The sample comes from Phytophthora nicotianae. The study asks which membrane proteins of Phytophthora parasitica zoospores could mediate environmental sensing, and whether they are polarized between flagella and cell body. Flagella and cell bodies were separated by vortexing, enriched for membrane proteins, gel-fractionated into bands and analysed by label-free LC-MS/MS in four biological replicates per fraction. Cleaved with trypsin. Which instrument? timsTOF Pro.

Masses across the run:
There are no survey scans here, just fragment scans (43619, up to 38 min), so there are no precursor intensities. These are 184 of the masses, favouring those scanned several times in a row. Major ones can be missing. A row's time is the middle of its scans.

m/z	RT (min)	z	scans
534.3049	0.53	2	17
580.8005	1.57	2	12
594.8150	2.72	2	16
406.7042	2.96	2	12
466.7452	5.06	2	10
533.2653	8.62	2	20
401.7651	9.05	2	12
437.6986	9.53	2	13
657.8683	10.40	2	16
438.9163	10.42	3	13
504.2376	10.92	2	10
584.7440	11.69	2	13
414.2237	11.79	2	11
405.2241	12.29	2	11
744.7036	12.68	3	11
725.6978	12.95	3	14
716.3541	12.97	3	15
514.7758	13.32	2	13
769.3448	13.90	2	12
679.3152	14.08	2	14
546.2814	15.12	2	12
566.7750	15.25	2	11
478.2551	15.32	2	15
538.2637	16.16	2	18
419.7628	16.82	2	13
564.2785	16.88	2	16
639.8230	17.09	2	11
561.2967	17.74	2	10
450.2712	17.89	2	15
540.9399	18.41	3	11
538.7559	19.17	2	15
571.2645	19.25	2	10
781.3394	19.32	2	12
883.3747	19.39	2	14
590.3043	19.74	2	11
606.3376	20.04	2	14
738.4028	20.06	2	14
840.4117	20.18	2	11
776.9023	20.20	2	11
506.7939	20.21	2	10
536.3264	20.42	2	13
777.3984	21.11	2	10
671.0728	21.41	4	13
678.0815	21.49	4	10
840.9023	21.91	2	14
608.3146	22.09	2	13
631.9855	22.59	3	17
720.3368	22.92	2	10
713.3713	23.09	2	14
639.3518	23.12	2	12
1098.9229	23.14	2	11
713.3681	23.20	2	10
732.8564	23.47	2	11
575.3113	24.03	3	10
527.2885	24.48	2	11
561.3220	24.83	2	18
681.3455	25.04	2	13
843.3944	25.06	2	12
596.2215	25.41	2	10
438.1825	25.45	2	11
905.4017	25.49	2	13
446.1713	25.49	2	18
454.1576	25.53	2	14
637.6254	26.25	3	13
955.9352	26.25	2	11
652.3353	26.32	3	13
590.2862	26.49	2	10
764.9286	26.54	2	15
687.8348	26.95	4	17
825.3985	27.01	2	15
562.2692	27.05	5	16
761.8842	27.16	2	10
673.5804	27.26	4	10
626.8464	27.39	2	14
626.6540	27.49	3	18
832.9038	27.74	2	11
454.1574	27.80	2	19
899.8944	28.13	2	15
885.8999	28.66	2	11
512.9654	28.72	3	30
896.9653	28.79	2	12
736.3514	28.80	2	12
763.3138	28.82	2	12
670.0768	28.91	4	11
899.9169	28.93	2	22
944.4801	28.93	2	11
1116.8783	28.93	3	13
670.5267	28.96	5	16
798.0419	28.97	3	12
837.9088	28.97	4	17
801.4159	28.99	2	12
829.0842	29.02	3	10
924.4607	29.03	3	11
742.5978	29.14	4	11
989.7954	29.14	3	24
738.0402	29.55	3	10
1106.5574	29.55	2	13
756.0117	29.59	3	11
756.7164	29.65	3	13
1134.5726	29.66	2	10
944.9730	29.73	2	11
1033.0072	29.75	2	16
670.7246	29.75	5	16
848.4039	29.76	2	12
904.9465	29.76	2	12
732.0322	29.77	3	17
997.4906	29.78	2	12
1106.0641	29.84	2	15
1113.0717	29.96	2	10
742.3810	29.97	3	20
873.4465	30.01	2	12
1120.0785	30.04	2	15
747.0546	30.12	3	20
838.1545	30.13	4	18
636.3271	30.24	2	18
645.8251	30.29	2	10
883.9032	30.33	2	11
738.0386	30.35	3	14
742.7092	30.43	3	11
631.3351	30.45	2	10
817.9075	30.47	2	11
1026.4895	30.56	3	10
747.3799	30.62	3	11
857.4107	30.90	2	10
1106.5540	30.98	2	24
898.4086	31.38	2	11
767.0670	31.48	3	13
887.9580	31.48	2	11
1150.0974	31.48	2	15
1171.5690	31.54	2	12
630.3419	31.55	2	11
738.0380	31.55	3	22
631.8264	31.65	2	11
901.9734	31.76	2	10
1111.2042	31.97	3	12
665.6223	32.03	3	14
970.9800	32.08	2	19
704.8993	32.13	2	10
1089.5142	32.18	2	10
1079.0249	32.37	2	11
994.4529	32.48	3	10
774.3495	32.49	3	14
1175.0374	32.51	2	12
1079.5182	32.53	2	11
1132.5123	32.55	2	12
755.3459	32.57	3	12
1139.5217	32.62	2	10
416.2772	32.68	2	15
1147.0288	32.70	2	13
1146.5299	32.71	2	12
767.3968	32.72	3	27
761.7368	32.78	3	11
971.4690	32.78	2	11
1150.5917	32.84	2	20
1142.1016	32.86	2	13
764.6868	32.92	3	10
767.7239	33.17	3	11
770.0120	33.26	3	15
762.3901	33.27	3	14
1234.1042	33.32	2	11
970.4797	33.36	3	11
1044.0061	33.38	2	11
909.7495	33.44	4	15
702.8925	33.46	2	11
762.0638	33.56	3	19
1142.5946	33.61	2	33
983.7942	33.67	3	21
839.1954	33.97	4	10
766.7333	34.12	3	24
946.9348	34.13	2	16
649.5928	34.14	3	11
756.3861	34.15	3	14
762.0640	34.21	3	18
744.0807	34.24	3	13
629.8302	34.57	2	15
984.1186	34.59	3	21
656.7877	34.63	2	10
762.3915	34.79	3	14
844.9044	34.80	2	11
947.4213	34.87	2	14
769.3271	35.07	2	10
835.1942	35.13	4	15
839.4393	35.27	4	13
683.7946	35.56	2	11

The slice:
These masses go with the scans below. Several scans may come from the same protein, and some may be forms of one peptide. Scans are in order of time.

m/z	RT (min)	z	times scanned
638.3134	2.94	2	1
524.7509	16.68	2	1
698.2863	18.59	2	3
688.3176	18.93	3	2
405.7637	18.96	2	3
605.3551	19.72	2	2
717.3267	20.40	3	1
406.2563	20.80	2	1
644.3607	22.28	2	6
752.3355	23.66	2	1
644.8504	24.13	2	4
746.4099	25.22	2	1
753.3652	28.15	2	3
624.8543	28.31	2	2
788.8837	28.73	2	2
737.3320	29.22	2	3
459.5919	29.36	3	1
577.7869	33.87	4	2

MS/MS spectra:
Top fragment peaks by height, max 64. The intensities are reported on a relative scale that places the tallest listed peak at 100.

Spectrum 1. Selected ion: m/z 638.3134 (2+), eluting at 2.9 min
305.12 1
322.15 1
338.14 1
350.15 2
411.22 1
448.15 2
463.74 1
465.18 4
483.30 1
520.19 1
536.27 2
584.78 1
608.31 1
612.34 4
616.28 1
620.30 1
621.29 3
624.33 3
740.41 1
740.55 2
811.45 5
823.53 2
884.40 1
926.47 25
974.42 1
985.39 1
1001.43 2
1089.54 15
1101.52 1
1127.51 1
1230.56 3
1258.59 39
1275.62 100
Candidate: WYDAQEAHKK (0.99)
Peak labels: [(322.15, "a2"), (350.15, "b2"), (463.74, "y8++"), (465.18, "b3"), (483.30, "y4"), (536.27, "y9-H2O++"), (612.34, "y5"), (740.41, "y6"), (811.45, "y7"), (926.47, "y8"), (1001.43, "b8"), (1089.54, "y9"), (1275.62, "parent")]

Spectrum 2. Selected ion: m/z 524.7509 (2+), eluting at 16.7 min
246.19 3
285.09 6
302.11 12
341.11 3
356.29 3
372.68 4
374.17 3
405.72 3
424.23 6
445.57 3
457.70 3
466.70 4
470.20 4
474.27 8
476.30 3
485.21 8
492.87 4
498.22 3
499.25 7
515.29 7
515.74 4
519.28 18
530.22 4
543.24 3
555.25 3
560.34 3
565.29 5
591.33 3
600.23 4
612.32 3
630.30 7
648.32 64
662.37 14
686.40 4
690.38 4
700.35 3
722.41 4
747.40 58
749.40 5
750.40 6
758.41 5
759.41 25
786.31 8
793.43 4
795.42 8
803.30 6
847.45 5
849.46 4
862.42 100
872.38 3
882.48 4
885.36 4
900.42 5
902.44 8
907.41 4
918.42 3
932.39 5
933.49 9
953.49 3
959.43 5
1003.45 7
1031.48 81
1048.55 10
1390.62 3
Candidate: WDVESGEVK (0.99)
Peak labels: [(246.19, "y2"), (302.11, "b2"), (515.74, "parent-H2O++"), (519.28, "y5"), (530.22, "b4"), (630.30, "y6-H2O"), (648.32, "y6"), (747.40, "y7"), (803.30, "b7"), (862.42, "y8")]

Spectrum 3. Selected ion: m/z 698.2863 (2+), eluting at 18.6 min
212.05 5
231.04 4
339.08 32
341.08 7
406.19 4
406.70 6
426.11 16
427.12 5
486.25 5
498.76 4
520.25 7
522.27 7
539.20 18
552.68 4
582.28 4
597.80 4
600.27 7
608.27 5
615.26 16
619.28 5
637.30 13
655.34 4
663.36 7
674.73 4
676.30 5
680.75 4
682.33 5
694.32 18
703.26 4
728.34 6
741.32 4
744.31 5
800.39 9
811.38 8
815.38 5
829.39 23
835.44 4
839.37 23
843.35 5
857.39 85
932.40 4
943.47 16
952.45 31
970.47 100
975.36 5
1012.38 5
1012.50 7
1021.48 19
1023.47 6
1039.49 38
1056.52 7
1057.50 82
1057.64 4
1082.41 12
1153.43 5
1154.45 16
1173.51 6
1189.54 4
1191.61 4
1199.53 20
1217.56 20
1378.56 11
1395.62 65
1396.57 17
Candidate: ELAAHDGYLSC(cam)C(cam) (0.99)
Peak labels: [(339.08, "y2"), (426.11, "y3"), (520.25, "b10-H2O++"), (522.27, "b5"), (539.20, "y4"), (600.27, "b11-H2O++"), (619.28, "b6-H2O"), (637.30, "b6"), (676.30, "b7-H2O"), (694.32, "b7"), (839.37, "b8-H2O"), (857.39, "b8"), (952.45, "b9-H2O"), (970.47, "b9"), (1039.49, "b10-H2O"), (1057.50, "b10"), (1082.41, "y9"), (1153.43, "y10"), (1199.53, "b11-H2O")]

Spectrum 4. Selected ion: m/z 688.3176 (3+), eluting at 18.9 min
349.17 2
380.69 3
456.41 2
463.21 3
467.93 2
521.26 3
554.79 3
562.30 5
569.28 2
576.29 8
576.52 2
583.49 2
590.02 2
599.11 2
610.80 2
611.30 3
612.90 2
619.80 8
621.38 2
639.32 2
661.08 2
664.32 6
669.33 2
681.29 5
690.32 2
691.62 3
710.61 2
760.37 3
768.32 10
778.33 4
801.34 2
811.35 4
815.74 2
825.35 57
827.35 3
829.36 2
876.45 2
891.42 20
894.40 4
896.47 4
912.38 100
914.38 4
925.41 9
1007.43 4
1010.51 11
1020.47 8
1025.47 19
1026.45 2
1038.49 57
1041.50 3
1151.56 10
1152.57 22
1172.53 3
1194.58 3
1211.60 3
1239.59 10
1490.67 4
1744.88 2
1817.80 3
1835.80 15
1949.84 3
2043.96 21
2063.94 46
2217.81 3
Candidate: INPHNPSMFISGSC(cam)DSTAK (0.99)
Peak labels: [(349.17, "int. NPH"), (380.69, "b7++"), (521.26, "y5"), (576.29, "b5"), (610.80, "b11-H2O++"), (611.30, "b11-NH3++"), (619.80, "b11++"), (639.32, "b12-H2O++"), (681.29, "y6"), (760.37, "b7"), (768.32, "y7"), (801.34, "y15++"), (825.35, "y8"), (829.36, "b15++"), (891.42, "b8"), (912.38, "y9"), (914.38, "b17-H2O++"), (1007.43, "y10-H2O"), (1020.47, "b9-H2O"), (1025.47, "y10"), (1038.49, "b9"), (1151.56, "b10"), (1172.53, "y11"), (1817.80, "y17-H2O"), (1835.80, "y17"), (1949.84, "y18")]

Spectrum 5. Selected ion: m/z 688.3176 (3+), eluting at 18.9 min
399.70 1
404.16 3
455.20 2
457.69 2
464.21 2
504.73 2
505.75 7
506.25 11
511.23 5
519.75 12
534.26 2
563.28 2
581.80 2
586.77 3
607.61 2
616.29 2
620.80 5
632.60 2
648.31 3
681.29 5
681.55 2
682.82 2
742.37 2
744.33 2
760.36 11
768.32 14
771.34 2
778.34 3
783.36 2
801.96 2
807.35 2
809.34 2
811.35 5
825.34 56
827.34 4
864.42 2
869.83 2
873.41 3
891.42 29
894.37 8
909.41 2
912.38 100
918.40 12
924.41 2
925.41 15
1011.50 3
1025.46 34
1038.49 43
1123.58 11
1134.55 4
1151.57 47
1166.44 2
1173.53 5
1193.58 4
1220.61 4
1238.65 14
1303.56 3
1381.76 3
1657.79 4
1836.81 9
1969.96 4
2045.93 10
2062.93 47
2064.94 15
Same precursor as scan 4 and at about the same time. Shared peaks include scan 4's b8, b9, b10, y6, y7, y8, y9 and y10.
Candidate: INPHNPSMFISGSC(cam)DSTAK (0.99)
Peak labels: [(511.23, "b9-NH3++"), (519.75, "b9++"), (586.77, "y11++"), (648.31, "b12++"), (681.29, "y6"), (682.82, "b13-H2O++"), (742.37, "b7-H2O"), (744.33, "y14++"), (768.32, "y7"), (825.34, "y8"), (873.41, "b8-H2O"), (891.42, "b8"), (894.37, "y9-H2O"), (909.41, "y17-H2O++"), (912.38, "y9"), (918.40, "y17++"), (1025.46, "y10"), (1038.49, "b9"), (1123.58, "a10"), (1134.55, "b10-NH3"), (1151.57, "b10"), (1303.56, "y12"), (2062.93, "parent")]

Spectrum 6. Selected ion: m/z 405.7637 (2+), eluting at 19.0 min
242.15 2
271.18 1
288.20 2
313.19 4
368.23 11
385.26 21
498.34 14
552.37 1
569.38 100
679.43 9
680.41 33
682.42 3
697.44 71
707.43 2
Candidate: IQAIPLR (0.99)
Peak labels: [(242.15, "b2"), (271.18, "y2-NH3"), (288.20, "y2"), (313.19, "b3"), (368.23, "y3-NH3"), (385.26, "y3"), (498.34, "y4"), (569.38, "y5"), (680.41, "y6-NH3"), (697.44, "y6")]

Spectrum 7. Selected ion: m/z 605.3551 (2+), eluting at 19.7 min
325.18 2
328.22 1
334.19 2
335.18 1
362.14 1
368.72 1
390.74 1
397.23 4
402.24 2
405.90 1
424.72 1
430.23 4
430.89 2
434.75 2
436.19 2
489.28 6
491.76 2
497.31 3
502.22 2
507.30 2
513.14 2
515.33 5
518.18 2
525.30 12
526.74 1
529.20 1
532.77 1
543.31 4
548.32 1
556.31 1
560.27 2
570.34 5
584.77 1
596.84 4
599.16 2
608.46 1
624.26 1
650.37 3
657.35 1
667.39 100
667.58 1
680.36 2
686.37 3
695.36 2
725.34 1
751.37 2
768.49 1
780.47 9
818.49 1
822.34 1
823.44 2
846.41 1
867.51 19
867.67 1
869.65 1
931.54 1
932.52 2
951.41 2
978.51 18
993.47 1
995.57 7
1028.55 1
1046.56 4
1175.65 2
Candidate: LTQSLPPGLQR (0.99)
Peak labels: [(325.18, "b3-H2O"), (334.19, "y6++"), (390.74, "y7++"), (430.23, "b4"), (489.28, "y9-H2O++"), (525.30, "b5-H2O"), (543.31, "b5"), (570.34, "y5"), (596.84, "parent-NH3++"), (650.37, "y6-NH3"), (667.39, "y6"), (780.47, "y7"), (867.51, "y8"), (995.57, "y9")]

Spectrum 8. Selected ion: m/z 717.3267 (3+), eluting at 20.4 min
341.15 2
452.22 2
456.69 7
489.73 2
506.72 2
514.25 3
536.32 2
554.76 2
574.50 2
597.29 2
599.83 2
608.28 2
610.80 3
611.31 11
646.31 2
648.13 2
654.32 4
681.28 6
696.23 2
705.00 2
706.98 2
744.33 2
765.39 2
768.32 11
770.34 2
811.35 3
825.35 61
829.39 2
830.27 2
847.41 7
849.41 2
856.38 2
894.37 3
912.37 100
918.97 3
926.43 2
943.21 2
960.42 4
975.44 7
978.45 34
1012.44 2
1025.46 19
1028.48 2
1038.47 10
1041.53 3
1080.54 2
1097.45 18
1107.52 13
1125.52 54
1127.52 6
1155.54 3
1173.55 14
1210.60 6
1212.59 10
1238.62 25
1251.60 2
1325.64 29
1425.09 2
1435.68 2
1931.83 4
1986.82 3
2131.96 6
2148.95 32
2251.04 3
Against scan 4, this peptide measures about 87.03 Da heavier. The peaks in common include scan 4's y6, y7, y8, y9 and y10. Shifted by that mass: that scan's b7 to 847.41 (b8 here), b8 to 978.45 (b9 here), b9 to 1125.52 (b10 here), b10 to 1238.62 (b11 here).
Candidate: SINPHNPSMFISGSC(cam)DSTAK (0.90)
Peak labels: [(341.15, "y6++"), (456.69, "y9++"), (489.73, "b9++"), (554.76, "b10-NH3++"), (610.80, "b11-H2O++"), (654.32, "b12-H2O++"), (681.28, "y6"), (744.33, "y14++"), (768.32, "y7"), (825.35, "y8"), (829.39, "b8-H2O"), (847.41, "b8"), (894.37, "y9-H2O"), (912.37, "y9"), (960.42, "b9-H2O"), (975.44, "y18++"), (978.45, "b9"), (1025.46, "y10"), (1107.52, "b10-H2O"), (1125.52, "b10"), (1238.62, "b11"), (1325.64, "b12"), (1931.83, "y18-H2O"), (1986.82, "b19-NH3")]

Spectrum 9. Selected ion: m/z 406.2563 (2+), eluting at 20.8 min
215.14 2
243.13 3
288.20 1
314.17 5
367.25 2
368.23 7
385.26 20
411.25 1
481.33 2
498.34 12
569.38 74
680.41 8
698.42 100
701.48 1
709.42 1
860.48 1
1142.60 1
Against scan 6, the neutral mass is about 0.99 Da heavier. Shared peaks include that scan's y2, y3, y4 and y5. Moved by the same mass: scan 6's b2 to 243.13, b3 to 314.17, y6 to 698.42.
Candidate: IQ(deam)AIPLR (0.99)
Peak labels: [(215.14, "a2"), (243.13, "b2"), (288.20, "y2"), (314.17, "b3"), (367.25, "y3-H2O"), (368.23, "y3-NH3"), (385.26, "y3"), (498.34, "y4"), (569.38, "y5"), (698.42, "y6")]

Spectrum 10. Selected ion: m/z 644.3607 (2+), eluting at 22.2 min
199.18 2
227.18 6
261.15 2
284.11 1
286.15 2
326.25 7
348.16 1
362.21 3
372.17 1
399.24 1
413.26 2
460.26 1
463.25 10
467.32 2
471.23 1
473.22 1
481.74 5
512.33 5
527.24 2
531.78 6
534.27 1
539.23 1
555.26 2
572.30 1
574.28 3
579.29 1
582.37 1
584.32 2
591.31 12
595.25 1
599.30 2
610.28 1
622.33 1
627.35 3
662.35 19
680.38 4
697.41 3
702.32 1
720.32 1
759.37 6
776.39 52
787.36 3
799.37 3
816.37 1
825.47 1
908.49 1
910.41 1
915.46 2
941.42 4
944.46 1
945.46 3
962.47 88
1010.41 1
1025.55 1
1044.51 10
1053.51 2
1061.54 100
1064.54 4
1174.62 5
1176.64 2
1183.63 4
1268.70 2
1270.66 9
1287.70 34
Candidate: LIVWNAQTTNK (0.99)
Peak labels: [(199.18, "a2"), (227.18, "b2"), (261.15, "y2"), (286.15, "int. VW"), (326.25, "b3"), (372.17, "int. WNA"), (463.25, "y4"), (473.22, "y8-NH3++"), (481.74, "y8++"), (512.33, "b4"), (574.28, "y5-NH3"), (579.29, "y10-NH3++"), (591.31, "y5"), (662.35, "y6"), (680.38, "b6-NH3"), (697.41, "b6"), (759.37, "y7-NH3"), (776.39, "y7"), (825.47, "b7"), (908.49, "b8-H2O"), (944.46, "y8-H2O"), (945.46, "y8-NH3"), (962.47, "y8"), (1044.51, "y9-NH3"), (1061.54, "y9"), (1174.62, "y10")]

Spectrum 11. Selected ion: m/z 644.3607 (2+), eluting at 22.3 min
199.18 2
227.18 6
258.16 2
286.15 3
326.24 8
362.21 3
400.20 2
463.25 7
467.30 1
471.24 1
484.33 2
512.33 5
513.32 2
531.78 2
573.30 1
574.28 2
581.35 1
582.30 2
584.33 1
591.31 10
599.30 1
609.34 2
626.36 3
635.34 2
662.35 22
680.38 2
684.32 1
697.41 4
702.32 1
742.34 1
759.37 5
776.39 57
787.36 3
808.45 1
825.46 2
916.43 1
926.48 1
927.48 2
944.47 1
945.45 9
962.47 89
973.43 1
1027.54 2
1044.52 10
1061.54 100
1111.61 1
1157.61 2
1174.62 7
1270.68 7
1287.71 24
The same precursor as scan 10 and at about the same time. The peaks in common include scan 10's b7, y4, y5, y6, y7, y8, y9 and y10.
Candidate: LIVWNAQTTNK (0.99)
Peak labels: [(199.18, "a2"), (227.18, "b2"), (258.16, "int. VW-CO"), (286.15, "int. VW"), (326.24, "b3"), (362.21, "y3"), (400.20, "int. VWN"), (463.25, "y4"), (471.24, "int. VWNA"), (484.33, "a4"), (512.33, "b4"), (573.30, "y5-H2O"), (574.28, "y5-NH3"), (591.31, "y5"), (609.34, "b5-NH3"), (662.35, "y6"), (680.38, "b6-NH3"), (697.41, "b6"), (759.37, "y7-NH3"), (776.39, "y7"), (808.45, "b7-NH3"), (825.46, "b7"), (944.47, "y8-H2O"), (945.45, "y8-NH3"), (962.47, "y8"), (1044.52, "y9-NH3"), (1061.54, "y9"), (1157.61, "y10-NH3"), (1174.62, "y10"), (1287.71, "parent")]

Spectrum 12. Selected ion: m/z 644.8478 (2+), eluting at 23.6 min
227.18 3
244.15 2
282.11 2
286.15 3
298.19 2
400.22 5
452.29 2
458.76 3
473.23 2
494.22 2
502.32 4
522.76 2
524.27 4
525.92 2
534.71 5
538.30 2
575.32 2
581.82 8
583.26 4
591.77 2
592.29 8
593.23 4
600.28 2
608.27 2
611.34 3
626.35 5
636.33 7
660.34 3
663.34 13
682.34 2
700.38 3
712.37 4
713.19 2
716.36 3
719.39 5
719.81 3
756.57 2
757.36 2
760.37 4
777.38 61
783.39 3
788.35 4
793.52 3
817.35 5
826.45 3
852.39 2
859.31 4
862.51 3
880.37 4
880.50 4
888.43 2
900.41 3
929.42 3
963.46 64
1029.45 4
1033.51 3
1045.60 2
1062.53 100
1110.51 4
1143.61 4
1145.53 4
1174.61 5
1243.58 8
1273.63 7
Relative to scan 10, this peptide measures about 0.97 Da heavier. The peaks in common include that scan's b2. Shifted by that mass: that scan's b7 to 826.45, y5 to 592.29, y6 to 663.34, y7 to 777.38, y8 to 963.46.
Candidate: LIVWNAQ(deam)TTNK (0.80) or LIVWNAQTTN(deam)K (0.15)
Peak labels (first sequence): [(227.18, "b2"), (286.15, "int. VW"), (473.23, "y8-H2O++"), (522.76, "y9-H2O++"), (592.29, "y5"), (636.33, "parent-NH3++"), (663.34, "y6"), (777.38, "y7"), (826.45, "b7"), (963.46, "y8"), (1062.53, "y9")]

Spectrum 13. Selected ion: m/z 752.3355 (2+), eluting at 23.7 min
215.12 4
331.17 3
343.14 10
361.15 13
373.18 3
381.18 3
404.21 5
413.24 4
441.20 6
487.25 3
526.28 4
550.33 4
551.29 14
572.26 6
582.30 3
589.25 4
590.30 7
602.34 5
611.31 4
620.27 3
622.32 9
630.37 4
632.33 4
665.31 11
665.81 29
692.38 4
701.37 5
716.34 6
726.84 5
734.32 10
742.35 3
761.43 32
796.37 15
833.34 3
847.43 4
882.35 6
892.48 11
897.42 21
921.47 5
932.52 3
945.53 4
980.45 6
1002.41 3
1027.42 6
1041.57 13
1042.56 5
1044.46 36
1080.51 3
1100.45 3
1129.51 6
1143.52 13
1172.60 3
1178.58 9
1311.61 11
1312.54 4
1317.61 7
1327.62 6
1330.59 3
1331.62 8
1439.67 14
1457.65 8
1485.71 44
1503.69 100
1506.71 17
Candidate: SSWVM(ox)TC(pam)AFEQK (0.75)
Peak labels: [(343.14, "b3-H2O"), (361.15, "b3"), (404.21, "y3"), (551.29, "y4"), (572.26, "y9++"), (589.25, "b5-H2O"), (622.32, "y5"), (665.31, "y10++"), (796.37, "y6"), (882.35, "b7"), (897.42, "y7"), (1027.42, "y8-NH3"), (1044.46, "y8"), (1100.45, "b9"), (1143.52, "y9"), (1311.61, "y10-H2O")]

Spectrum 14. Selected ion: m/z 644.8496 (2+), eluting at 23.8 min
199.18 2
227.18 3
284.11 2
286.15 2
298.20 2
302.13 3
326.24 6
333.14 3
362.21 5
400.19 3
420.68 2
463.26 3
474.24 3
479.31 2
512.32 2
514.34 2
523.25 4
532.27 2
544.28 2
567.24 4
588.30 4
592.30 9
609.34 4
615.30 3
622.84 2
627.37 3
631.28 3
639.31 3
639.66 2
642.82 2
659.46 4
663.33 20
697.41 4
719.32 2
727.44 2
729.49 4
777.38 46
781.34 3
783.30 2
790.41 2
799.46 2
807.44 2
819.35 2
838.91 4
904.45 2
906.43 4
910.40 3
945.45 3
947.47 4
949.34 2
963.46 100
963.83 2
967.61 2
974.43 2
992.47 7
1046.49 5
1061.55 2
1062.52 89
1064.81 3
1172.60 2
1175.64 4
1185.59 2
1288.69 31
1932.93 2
Against scan 10, the neutral mass is about 0.98 Da heavier. Recurring here: that scan's b2, b3, b4, b6 and y4. Shifted by that mass: that scan's y5 to 592.30, y6 to 663.33, y7 to 777.38, y8 to 963.46, y9 to 1062.52.
Candidate: LIVWNAQ(deam)TTNK (0.99)
Peak labels: [(199.18, "a2"), (227.18, "b2"), (326.24, "b3"), (362.21, "y3"), (463.26, "y4"), (512.32, "b4"), (523.25, "y9-NH3++"), (588.30, "y10++"), (592.30, "y5"), (609.34, "b5-NH3"), (663.33, "y6"), (697.41, "b6"), (777.38, "y7"), (945.45, "y8-H2O"), (963.46, "y8"), (1062.52, "y9"), (1288.69, "parent")]

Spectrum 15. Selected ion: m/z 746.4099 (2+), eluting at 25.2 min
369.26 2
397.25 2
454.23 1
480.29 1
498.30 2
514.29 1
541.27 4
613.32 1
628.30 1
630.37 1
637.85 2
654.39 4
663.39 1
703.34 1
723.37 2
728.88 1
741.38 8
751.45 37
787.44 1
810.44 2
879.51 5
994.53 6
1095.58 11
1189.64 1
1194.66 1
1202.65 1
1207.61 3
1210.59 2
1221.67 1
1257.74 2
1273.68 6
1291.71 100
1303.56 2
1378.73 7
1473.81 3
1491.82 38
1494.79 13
Candidate: LSPVTDQPPVSVPR (0.99)
Peak labels: [(397.25, "b4"), (498.30, "b5"), (541.27, "int. PVTDQ"), (613.32, "b6"), (637.85, "y12-NH3++"), (654.39, "y6"), (723.37, "b7-H2O"), (741.38, "b7"), (751.45, "y7"), (879.51, "y8"), (994.53, "y9"), (1095.58, "y10"), (1194.66, "y11"), (1202.65, "b12-H2O"), (1273.68, "y12-H2O"), (1291.71, "y12"), (1378.73, "y13"), (1491.82, "parent")]

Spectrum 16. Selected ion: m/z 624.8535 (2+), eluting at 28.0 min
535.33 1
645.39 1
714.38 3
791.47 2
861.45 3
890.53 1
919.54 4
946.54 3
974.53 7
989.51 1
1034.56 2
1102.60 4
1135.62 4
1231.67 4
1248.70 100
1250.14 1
Candidate: ITDIRDFLQK (0.99)
Peak labels: [(535.33, "y4"), (714.38, "b6"), (861.45, "b7"), (919.54, "y7"), (946.54, "a8"), (974.53, "b8"), (1034.56, "y8"), (1102.60, "b9"), (1135.62, "y9"), (1248.70, "parent")]

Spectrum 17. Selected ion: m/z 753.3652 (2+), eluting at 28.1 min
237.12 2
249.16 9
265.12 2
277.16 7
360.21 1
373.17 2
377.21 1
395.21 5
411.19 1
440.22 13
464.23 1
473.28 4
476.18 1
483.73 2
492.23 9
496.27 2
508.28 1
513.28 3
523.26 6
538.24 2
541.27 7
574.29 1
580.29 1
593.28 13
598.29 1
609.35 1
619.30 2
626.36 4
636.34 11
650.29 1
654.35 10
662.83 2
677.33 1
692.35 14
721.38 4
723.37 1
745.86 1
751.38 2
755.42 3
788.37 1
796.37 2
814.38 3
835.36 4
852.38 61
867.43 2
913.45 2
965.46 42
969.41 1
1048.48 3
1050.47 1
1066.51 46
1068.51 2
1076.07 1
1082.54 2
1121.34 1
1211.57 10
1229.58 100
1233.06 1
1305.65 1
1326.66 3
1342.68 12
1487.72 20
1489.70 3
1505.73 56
Candidate: YLYTLC(cam)VTDTEK (0.99)
Peak labels: [(249.16, "a2"), (265.12, "int. YT"), (277.16, "b2"), (377.21, "y3"), (440.22, "b3"), (476.18, "int. C(cam)VTD"), (492.23, "y4"), (523.26, "b4-H2O"), (541.27, "b4"), (593.28, "y5"), (626.36, "a5"), (636.34, "b5-H2O"), (654.35, "b5"), (662.83, "y11-H2O++"), (692.35, "y6"), (796.37, "b6-H2O"), (814.38, "b6"), (835.36, "y7-NH3"), (852.38, "y7"), (913.45, "b7"), (965.46, "y8"), (1048.48, "y9-H2O"), (1066.51, "y9"), (1211.57, "y10-H2O"), (1229.58, "y10"), (1342.68, "y11"), (1505.73, "parent")]

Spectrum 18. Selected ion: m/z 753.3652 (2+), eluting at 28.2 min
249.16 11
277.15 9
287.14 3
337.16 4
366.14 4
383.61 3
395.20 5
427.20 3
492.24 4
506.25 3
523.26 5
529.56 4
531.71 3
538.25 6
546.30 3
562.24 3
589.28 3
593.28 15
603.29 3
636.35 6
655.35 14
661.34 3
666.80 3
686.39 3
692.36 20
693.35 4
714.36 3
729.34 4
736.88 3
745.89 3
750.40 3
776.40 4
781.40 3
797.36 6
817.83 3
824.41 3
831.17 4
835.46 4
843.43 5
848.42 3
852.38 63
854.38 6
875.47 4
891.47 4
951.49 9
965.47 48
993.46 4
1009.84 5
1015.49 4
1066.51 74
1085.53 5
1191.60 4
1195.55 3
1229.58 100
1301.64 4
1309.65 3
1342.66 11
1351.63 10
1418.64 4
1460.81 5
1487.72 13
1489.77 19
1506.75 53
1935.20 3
Same precursor as scan 17 and at about the same time. Shared peaks include scan 17's y4, y5, y6, y7, y8, y9, y10 and y11.
Candidate: YLYTLC(cam)VTDTEK (0.99)
Peak labels: [(249.16, "a2"), (277.15, "b2"), (492.24, "y4"), (523.26, "b4-H2O"), (593.28, "y5"), (636.35, "b5-H2O"), (692.36, "y6"), (852.38, "y7"), (965.47, "y8"), (1066.51, "y9"), (1229.58, "y10"), (1342.66, "y11")]

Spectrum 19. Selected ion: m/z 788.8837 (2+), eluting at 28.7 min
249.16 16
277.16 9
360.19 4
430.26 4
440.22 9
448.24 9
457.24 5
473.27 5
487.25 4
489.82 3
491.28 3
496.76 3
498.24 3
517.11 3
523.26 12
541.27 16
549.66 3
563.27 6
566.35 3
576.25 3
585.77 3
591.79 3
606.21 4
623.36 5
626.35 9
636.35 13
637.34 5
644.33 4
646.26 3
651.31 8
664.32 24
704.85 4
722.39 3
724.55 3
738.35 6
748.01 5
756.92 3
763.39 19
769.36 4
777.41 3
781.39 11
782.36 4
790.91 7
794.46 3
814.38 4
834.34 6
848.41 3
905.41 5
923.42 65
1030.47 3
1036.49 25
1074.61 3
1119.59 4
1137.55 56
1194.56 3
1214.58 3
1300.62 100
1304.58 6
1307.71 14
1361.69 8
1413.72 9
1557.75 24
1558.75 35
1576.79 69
Compared with scan 17, the neutral mass is about 71.04 Da heavier. Shared peaks include that scan's b2, b3, b4 and b6. Shifted by that mass: scan 17's y3 to 448.24 (y4 here), y4 to 563.27 (y5 here), y5 to 664.32 (y6 here), y6 to 763.39 (y7 here), y7 to 923.42 (y8 here).
Candidate: YLYTLC(cam)VTDTEKA (0.99)
Peak labels: [(249.16, "a2"), (277.16, "b2"), (440.22, "b3"), (448.24, "y4"), (523.26, "b4-H2O"), (541.27, "b4"), (563.27, "y5"), (636.35, "b5-H2O"), (664.32, "y6"), (763.39, "y7"), (814.38, "b6"), (905.41, "y8-H2O"), (923.42, "y8"), (1036.49, "y9"), (1137.55, "y10"), (1300.62, "y11"), (1413.72, "y12")]

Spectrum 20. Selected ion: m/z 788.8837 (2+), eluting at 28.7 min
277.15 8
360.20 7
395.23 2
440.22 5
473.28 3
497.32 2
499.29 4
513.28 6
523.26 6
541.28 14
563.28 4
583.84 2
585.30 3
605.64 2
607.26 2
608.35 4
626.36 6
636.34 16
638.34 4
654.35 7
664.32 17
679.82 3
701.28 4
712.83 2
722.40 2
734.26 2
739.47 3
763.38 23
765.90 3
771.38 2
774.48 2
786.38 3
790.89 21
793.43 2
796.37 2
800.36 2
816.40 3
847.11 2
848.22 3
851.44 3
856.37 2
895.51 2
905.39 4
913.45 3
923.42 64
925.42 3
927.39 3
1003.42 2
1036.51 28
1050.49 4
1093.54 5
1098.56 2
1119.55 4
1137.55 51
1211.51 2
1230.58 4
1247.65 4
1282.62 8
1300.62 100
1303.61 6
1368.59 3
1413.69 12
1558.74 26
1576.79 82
The same precursor as scan 19 and at about the same time. Shared peaks include scan 19's y5, y6, y7, y8, y9, y10, y11 and y12.
Candidate: YLYTLC(cam)VTDTEKA (0.99)
Peak labels: [(277.15, "b2"), (440.22, "b3"), (523.26, "b4-H2O"), (563.28, "y5"), (626.36, "a5"), (636.34, "b5-H2O"), (654.35, "b5"), (664.32, "y6"), (763.38, "y7"), (796.37, "b6-H2O"), (905.39, "y8-H2O"), (913.45, "b7"), (923.42, "y8"), (1036.51, "y9"), (1119.55, "y10-H2O"), (1137.55, "y10"), (1230.58, "b10"), (1282.62, "y11-H2O"), (1300.62, "y11"), (1413.69, "y12")]

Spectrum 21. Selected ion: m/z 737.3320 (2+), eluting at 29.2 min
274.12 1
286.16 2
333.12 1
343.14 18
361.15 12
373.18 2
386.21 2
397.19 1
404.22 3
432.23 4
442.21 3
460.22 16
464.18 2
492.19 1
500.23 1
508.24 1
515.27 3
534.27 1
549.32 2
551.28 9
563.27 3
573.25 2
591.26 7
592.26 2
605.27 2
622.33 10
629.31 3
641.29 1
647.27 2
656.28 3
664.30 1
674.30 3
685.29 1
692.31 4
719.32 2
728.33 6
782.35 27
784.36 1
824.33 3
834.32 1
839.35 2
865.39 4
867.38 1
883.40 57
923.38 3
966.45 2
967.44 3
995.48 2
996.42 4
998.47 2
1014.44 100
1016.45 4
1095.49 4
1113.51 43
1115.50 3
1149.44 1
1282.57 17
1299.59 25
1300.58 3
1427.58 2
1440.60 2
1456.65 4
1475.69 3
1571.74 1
Candidate: SSWVMTC(cam)AFEQK (0.99)
Peak labels: [(274.12, "int. SW"), (343.14, "b3-H2O"), (361.15, "b3"), (386.21, "y3-H2O"), (404.22, "y3"), (432.23, "a4"), (442.21, "b4-H2O"), (460.22, "b4"), (492.19, "int. VMTC(cam)"), (551.28, "y4"), (563.27, "a5"), (573.25, "b5-H2O"), (591.26, "b5"), (622.33, "y5"), (641.29, "y10-H2O++"), (674.30, "b6-H2O"), (692.31, "b6"), (728.33, "parent-H2O++"), (782.35, "y6"), (865.39, "y7-H2O"), (883.40, "y7"), (923.38, "b8"), (996.42, "y8-H2O"), (1014.44, "y8"), (1113.51, "y9"), (1282.57, "y10-NH3"), (1299.59, "y10")]

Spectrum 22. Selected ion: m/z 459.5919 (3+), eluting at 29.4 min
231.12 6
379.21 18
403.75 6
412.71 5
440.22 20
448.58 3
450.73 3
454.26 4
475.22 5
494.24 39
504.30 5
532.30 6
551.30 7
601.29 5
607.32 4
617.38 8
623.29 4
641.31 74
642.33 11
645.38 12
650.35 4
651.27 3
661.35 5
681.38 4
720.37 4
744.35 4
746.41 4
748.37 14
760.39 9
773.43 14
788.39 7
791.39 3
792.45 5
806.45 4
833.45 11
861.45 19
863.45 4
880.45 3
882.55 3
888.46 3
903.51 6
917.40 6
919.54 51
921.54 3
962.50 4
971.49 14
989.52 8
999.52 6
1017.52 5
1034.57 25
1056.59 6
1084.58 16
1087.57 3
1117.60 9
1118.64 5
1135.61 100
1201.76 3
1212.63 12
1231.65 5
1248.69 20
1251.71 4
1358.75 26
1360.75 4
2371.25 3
Against scan 16, this peptide measures about 128.06 Da heavier. Recurring here: that scan's y7, y8 and y9. Shifted by that mass: scan 16's b7 to 989.52 (b8 here).
Candidate: QITDIRDFLQK (0.99)
Peak labels: [(379.21, "y9+++"), (412.71, "b7-H2O++"), (440.22, "b4-H2O"), (607.32, "b10-NH3++"), (650.35, "y5"), (806.45, "y6"), (919.54, "y7"), (971.49, "b8-H2O"), (989.52, "b8"), (1034.57, "y8"), (1084.58, "b9-H2O"), (1117.60, "y9-H2O"), (1135.61, "y9"), (1212.63, "b10-H2O"), (1231.65, "y10-NH3"), (1248.69, "y10")]

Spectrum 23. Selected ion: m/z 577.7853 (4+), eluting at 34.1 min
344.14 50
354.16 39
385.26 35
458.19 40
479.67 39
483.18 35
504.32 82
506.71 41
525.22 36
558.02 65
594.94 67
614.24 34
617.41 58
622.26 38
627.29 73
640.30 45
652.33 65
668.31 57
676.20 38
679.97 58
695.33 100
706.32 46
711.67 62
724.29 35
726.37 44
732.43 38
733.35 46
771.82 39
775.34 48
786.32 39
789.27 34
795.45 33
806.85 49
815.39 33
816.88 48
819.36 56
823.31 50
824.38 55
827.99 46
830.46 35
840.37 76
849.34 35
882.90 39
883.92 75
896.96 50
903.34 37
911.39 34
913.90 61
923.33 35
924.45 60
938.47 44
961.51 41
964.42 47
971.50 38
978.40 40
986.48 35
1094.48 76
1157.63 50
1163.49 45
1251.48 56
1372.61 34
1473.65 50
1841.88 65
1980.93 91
Candidate: unknown

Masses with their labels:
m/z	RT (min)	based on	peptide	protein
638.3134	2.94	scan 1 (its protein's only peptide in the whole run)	WYDAQEAHKK	Uncharacterized protein (W2JEN2) (rests on one peptide)
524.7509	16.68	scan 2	WDVESGEVK	Guanine nucleotide-binding protein subunit beta (W2HXC8)
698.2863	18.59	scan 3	ELAAHDGYLSC(cam)C(cam)	Guanine nucleotide-binding protein subunit beta (W2HXC8)
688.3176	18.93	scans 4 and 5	INPHNPSMFISGSC(cam)DSTAK	Guanine nucleotide-binding protein subunit beta (W2HXC8)
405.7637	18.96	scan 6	IQAIPLR	Guanine nucleotide-binding protein subunit beta (W2HXC8)
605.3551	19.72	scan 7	LTQSLPPGLQR	60S ribosomal protein L38 (W2IQQ0)
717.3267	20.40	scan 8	SINPHNPSMFISGSC(cam)DSTAK	Guanine nucleotide-binding protein subunit beta (W2HXC8)
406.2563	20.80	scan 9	IQ(deam)AIPLR	Guanine nucleotide-binding protein subunit beta (W2HXC8)
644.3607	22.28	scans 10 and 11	LIVWNAQTTNK	Guanine nucleotide-binding protein subunit beta (W2HXC8)
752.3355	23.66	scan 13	SSWVM(ox)TC(pam)AFEQK (uncertain)	Guanine nucleotide-binding protein subunit beta (W2HXC8), if the peptide is right
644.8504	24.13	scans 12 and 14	LIVWNAQ(deam)TTNK	Guanine nucleotide-binding protein subunit beta (W2HXC8)
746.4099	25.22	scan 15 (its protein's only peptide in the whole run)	LSPVTDQPPVSVPR	Ankyrin repeat and FYVE domain-containing protein 1 (A0A0W8B0W4) (rests on one peptide)
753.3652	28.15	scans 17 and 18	YLYTLC(cam)VTDTEK	60S ribosomal protein L38 (W2IQQ0)
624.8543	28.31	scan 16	ITDIRDFLQK	60S ribosomal protein L38 (W2IQQ0)
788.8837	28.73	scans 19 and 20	YLYTLC(cam)VTDTEKA	60S ribosomal protein L38 (W2IQQ0)
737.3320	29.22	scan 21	SSWVMTC(cam)AFEQK	Guanine nucleotide-binding protein subunit beta (W2HXC8)
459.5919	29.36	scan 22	QITDIRDFLQK	60S ribosomal protein L38 (W2IQQ0)
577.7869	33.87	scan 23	unknown	-

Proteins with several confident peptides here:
- Scans 2, 3, 4, 5, 6, 8, 9, 10, 11, 12, 14 and 21: 7 peptides of Guanine nucleotide-binding protein subunit beta (L916_20344, W2HXC8). These scans cover residues 80-109, 139-150, 170-178 and 192-211 of its 344 residues. Scan 13 may belong here too.
- Scans 7, 16, 17, 18, 19, 20 and 22: 5 peptides of 60S ribosomal protein L38 (L914_11494, W2IQQ0). These scans cover residues 4-14, 41-53 and 56-66 of its 69 residues.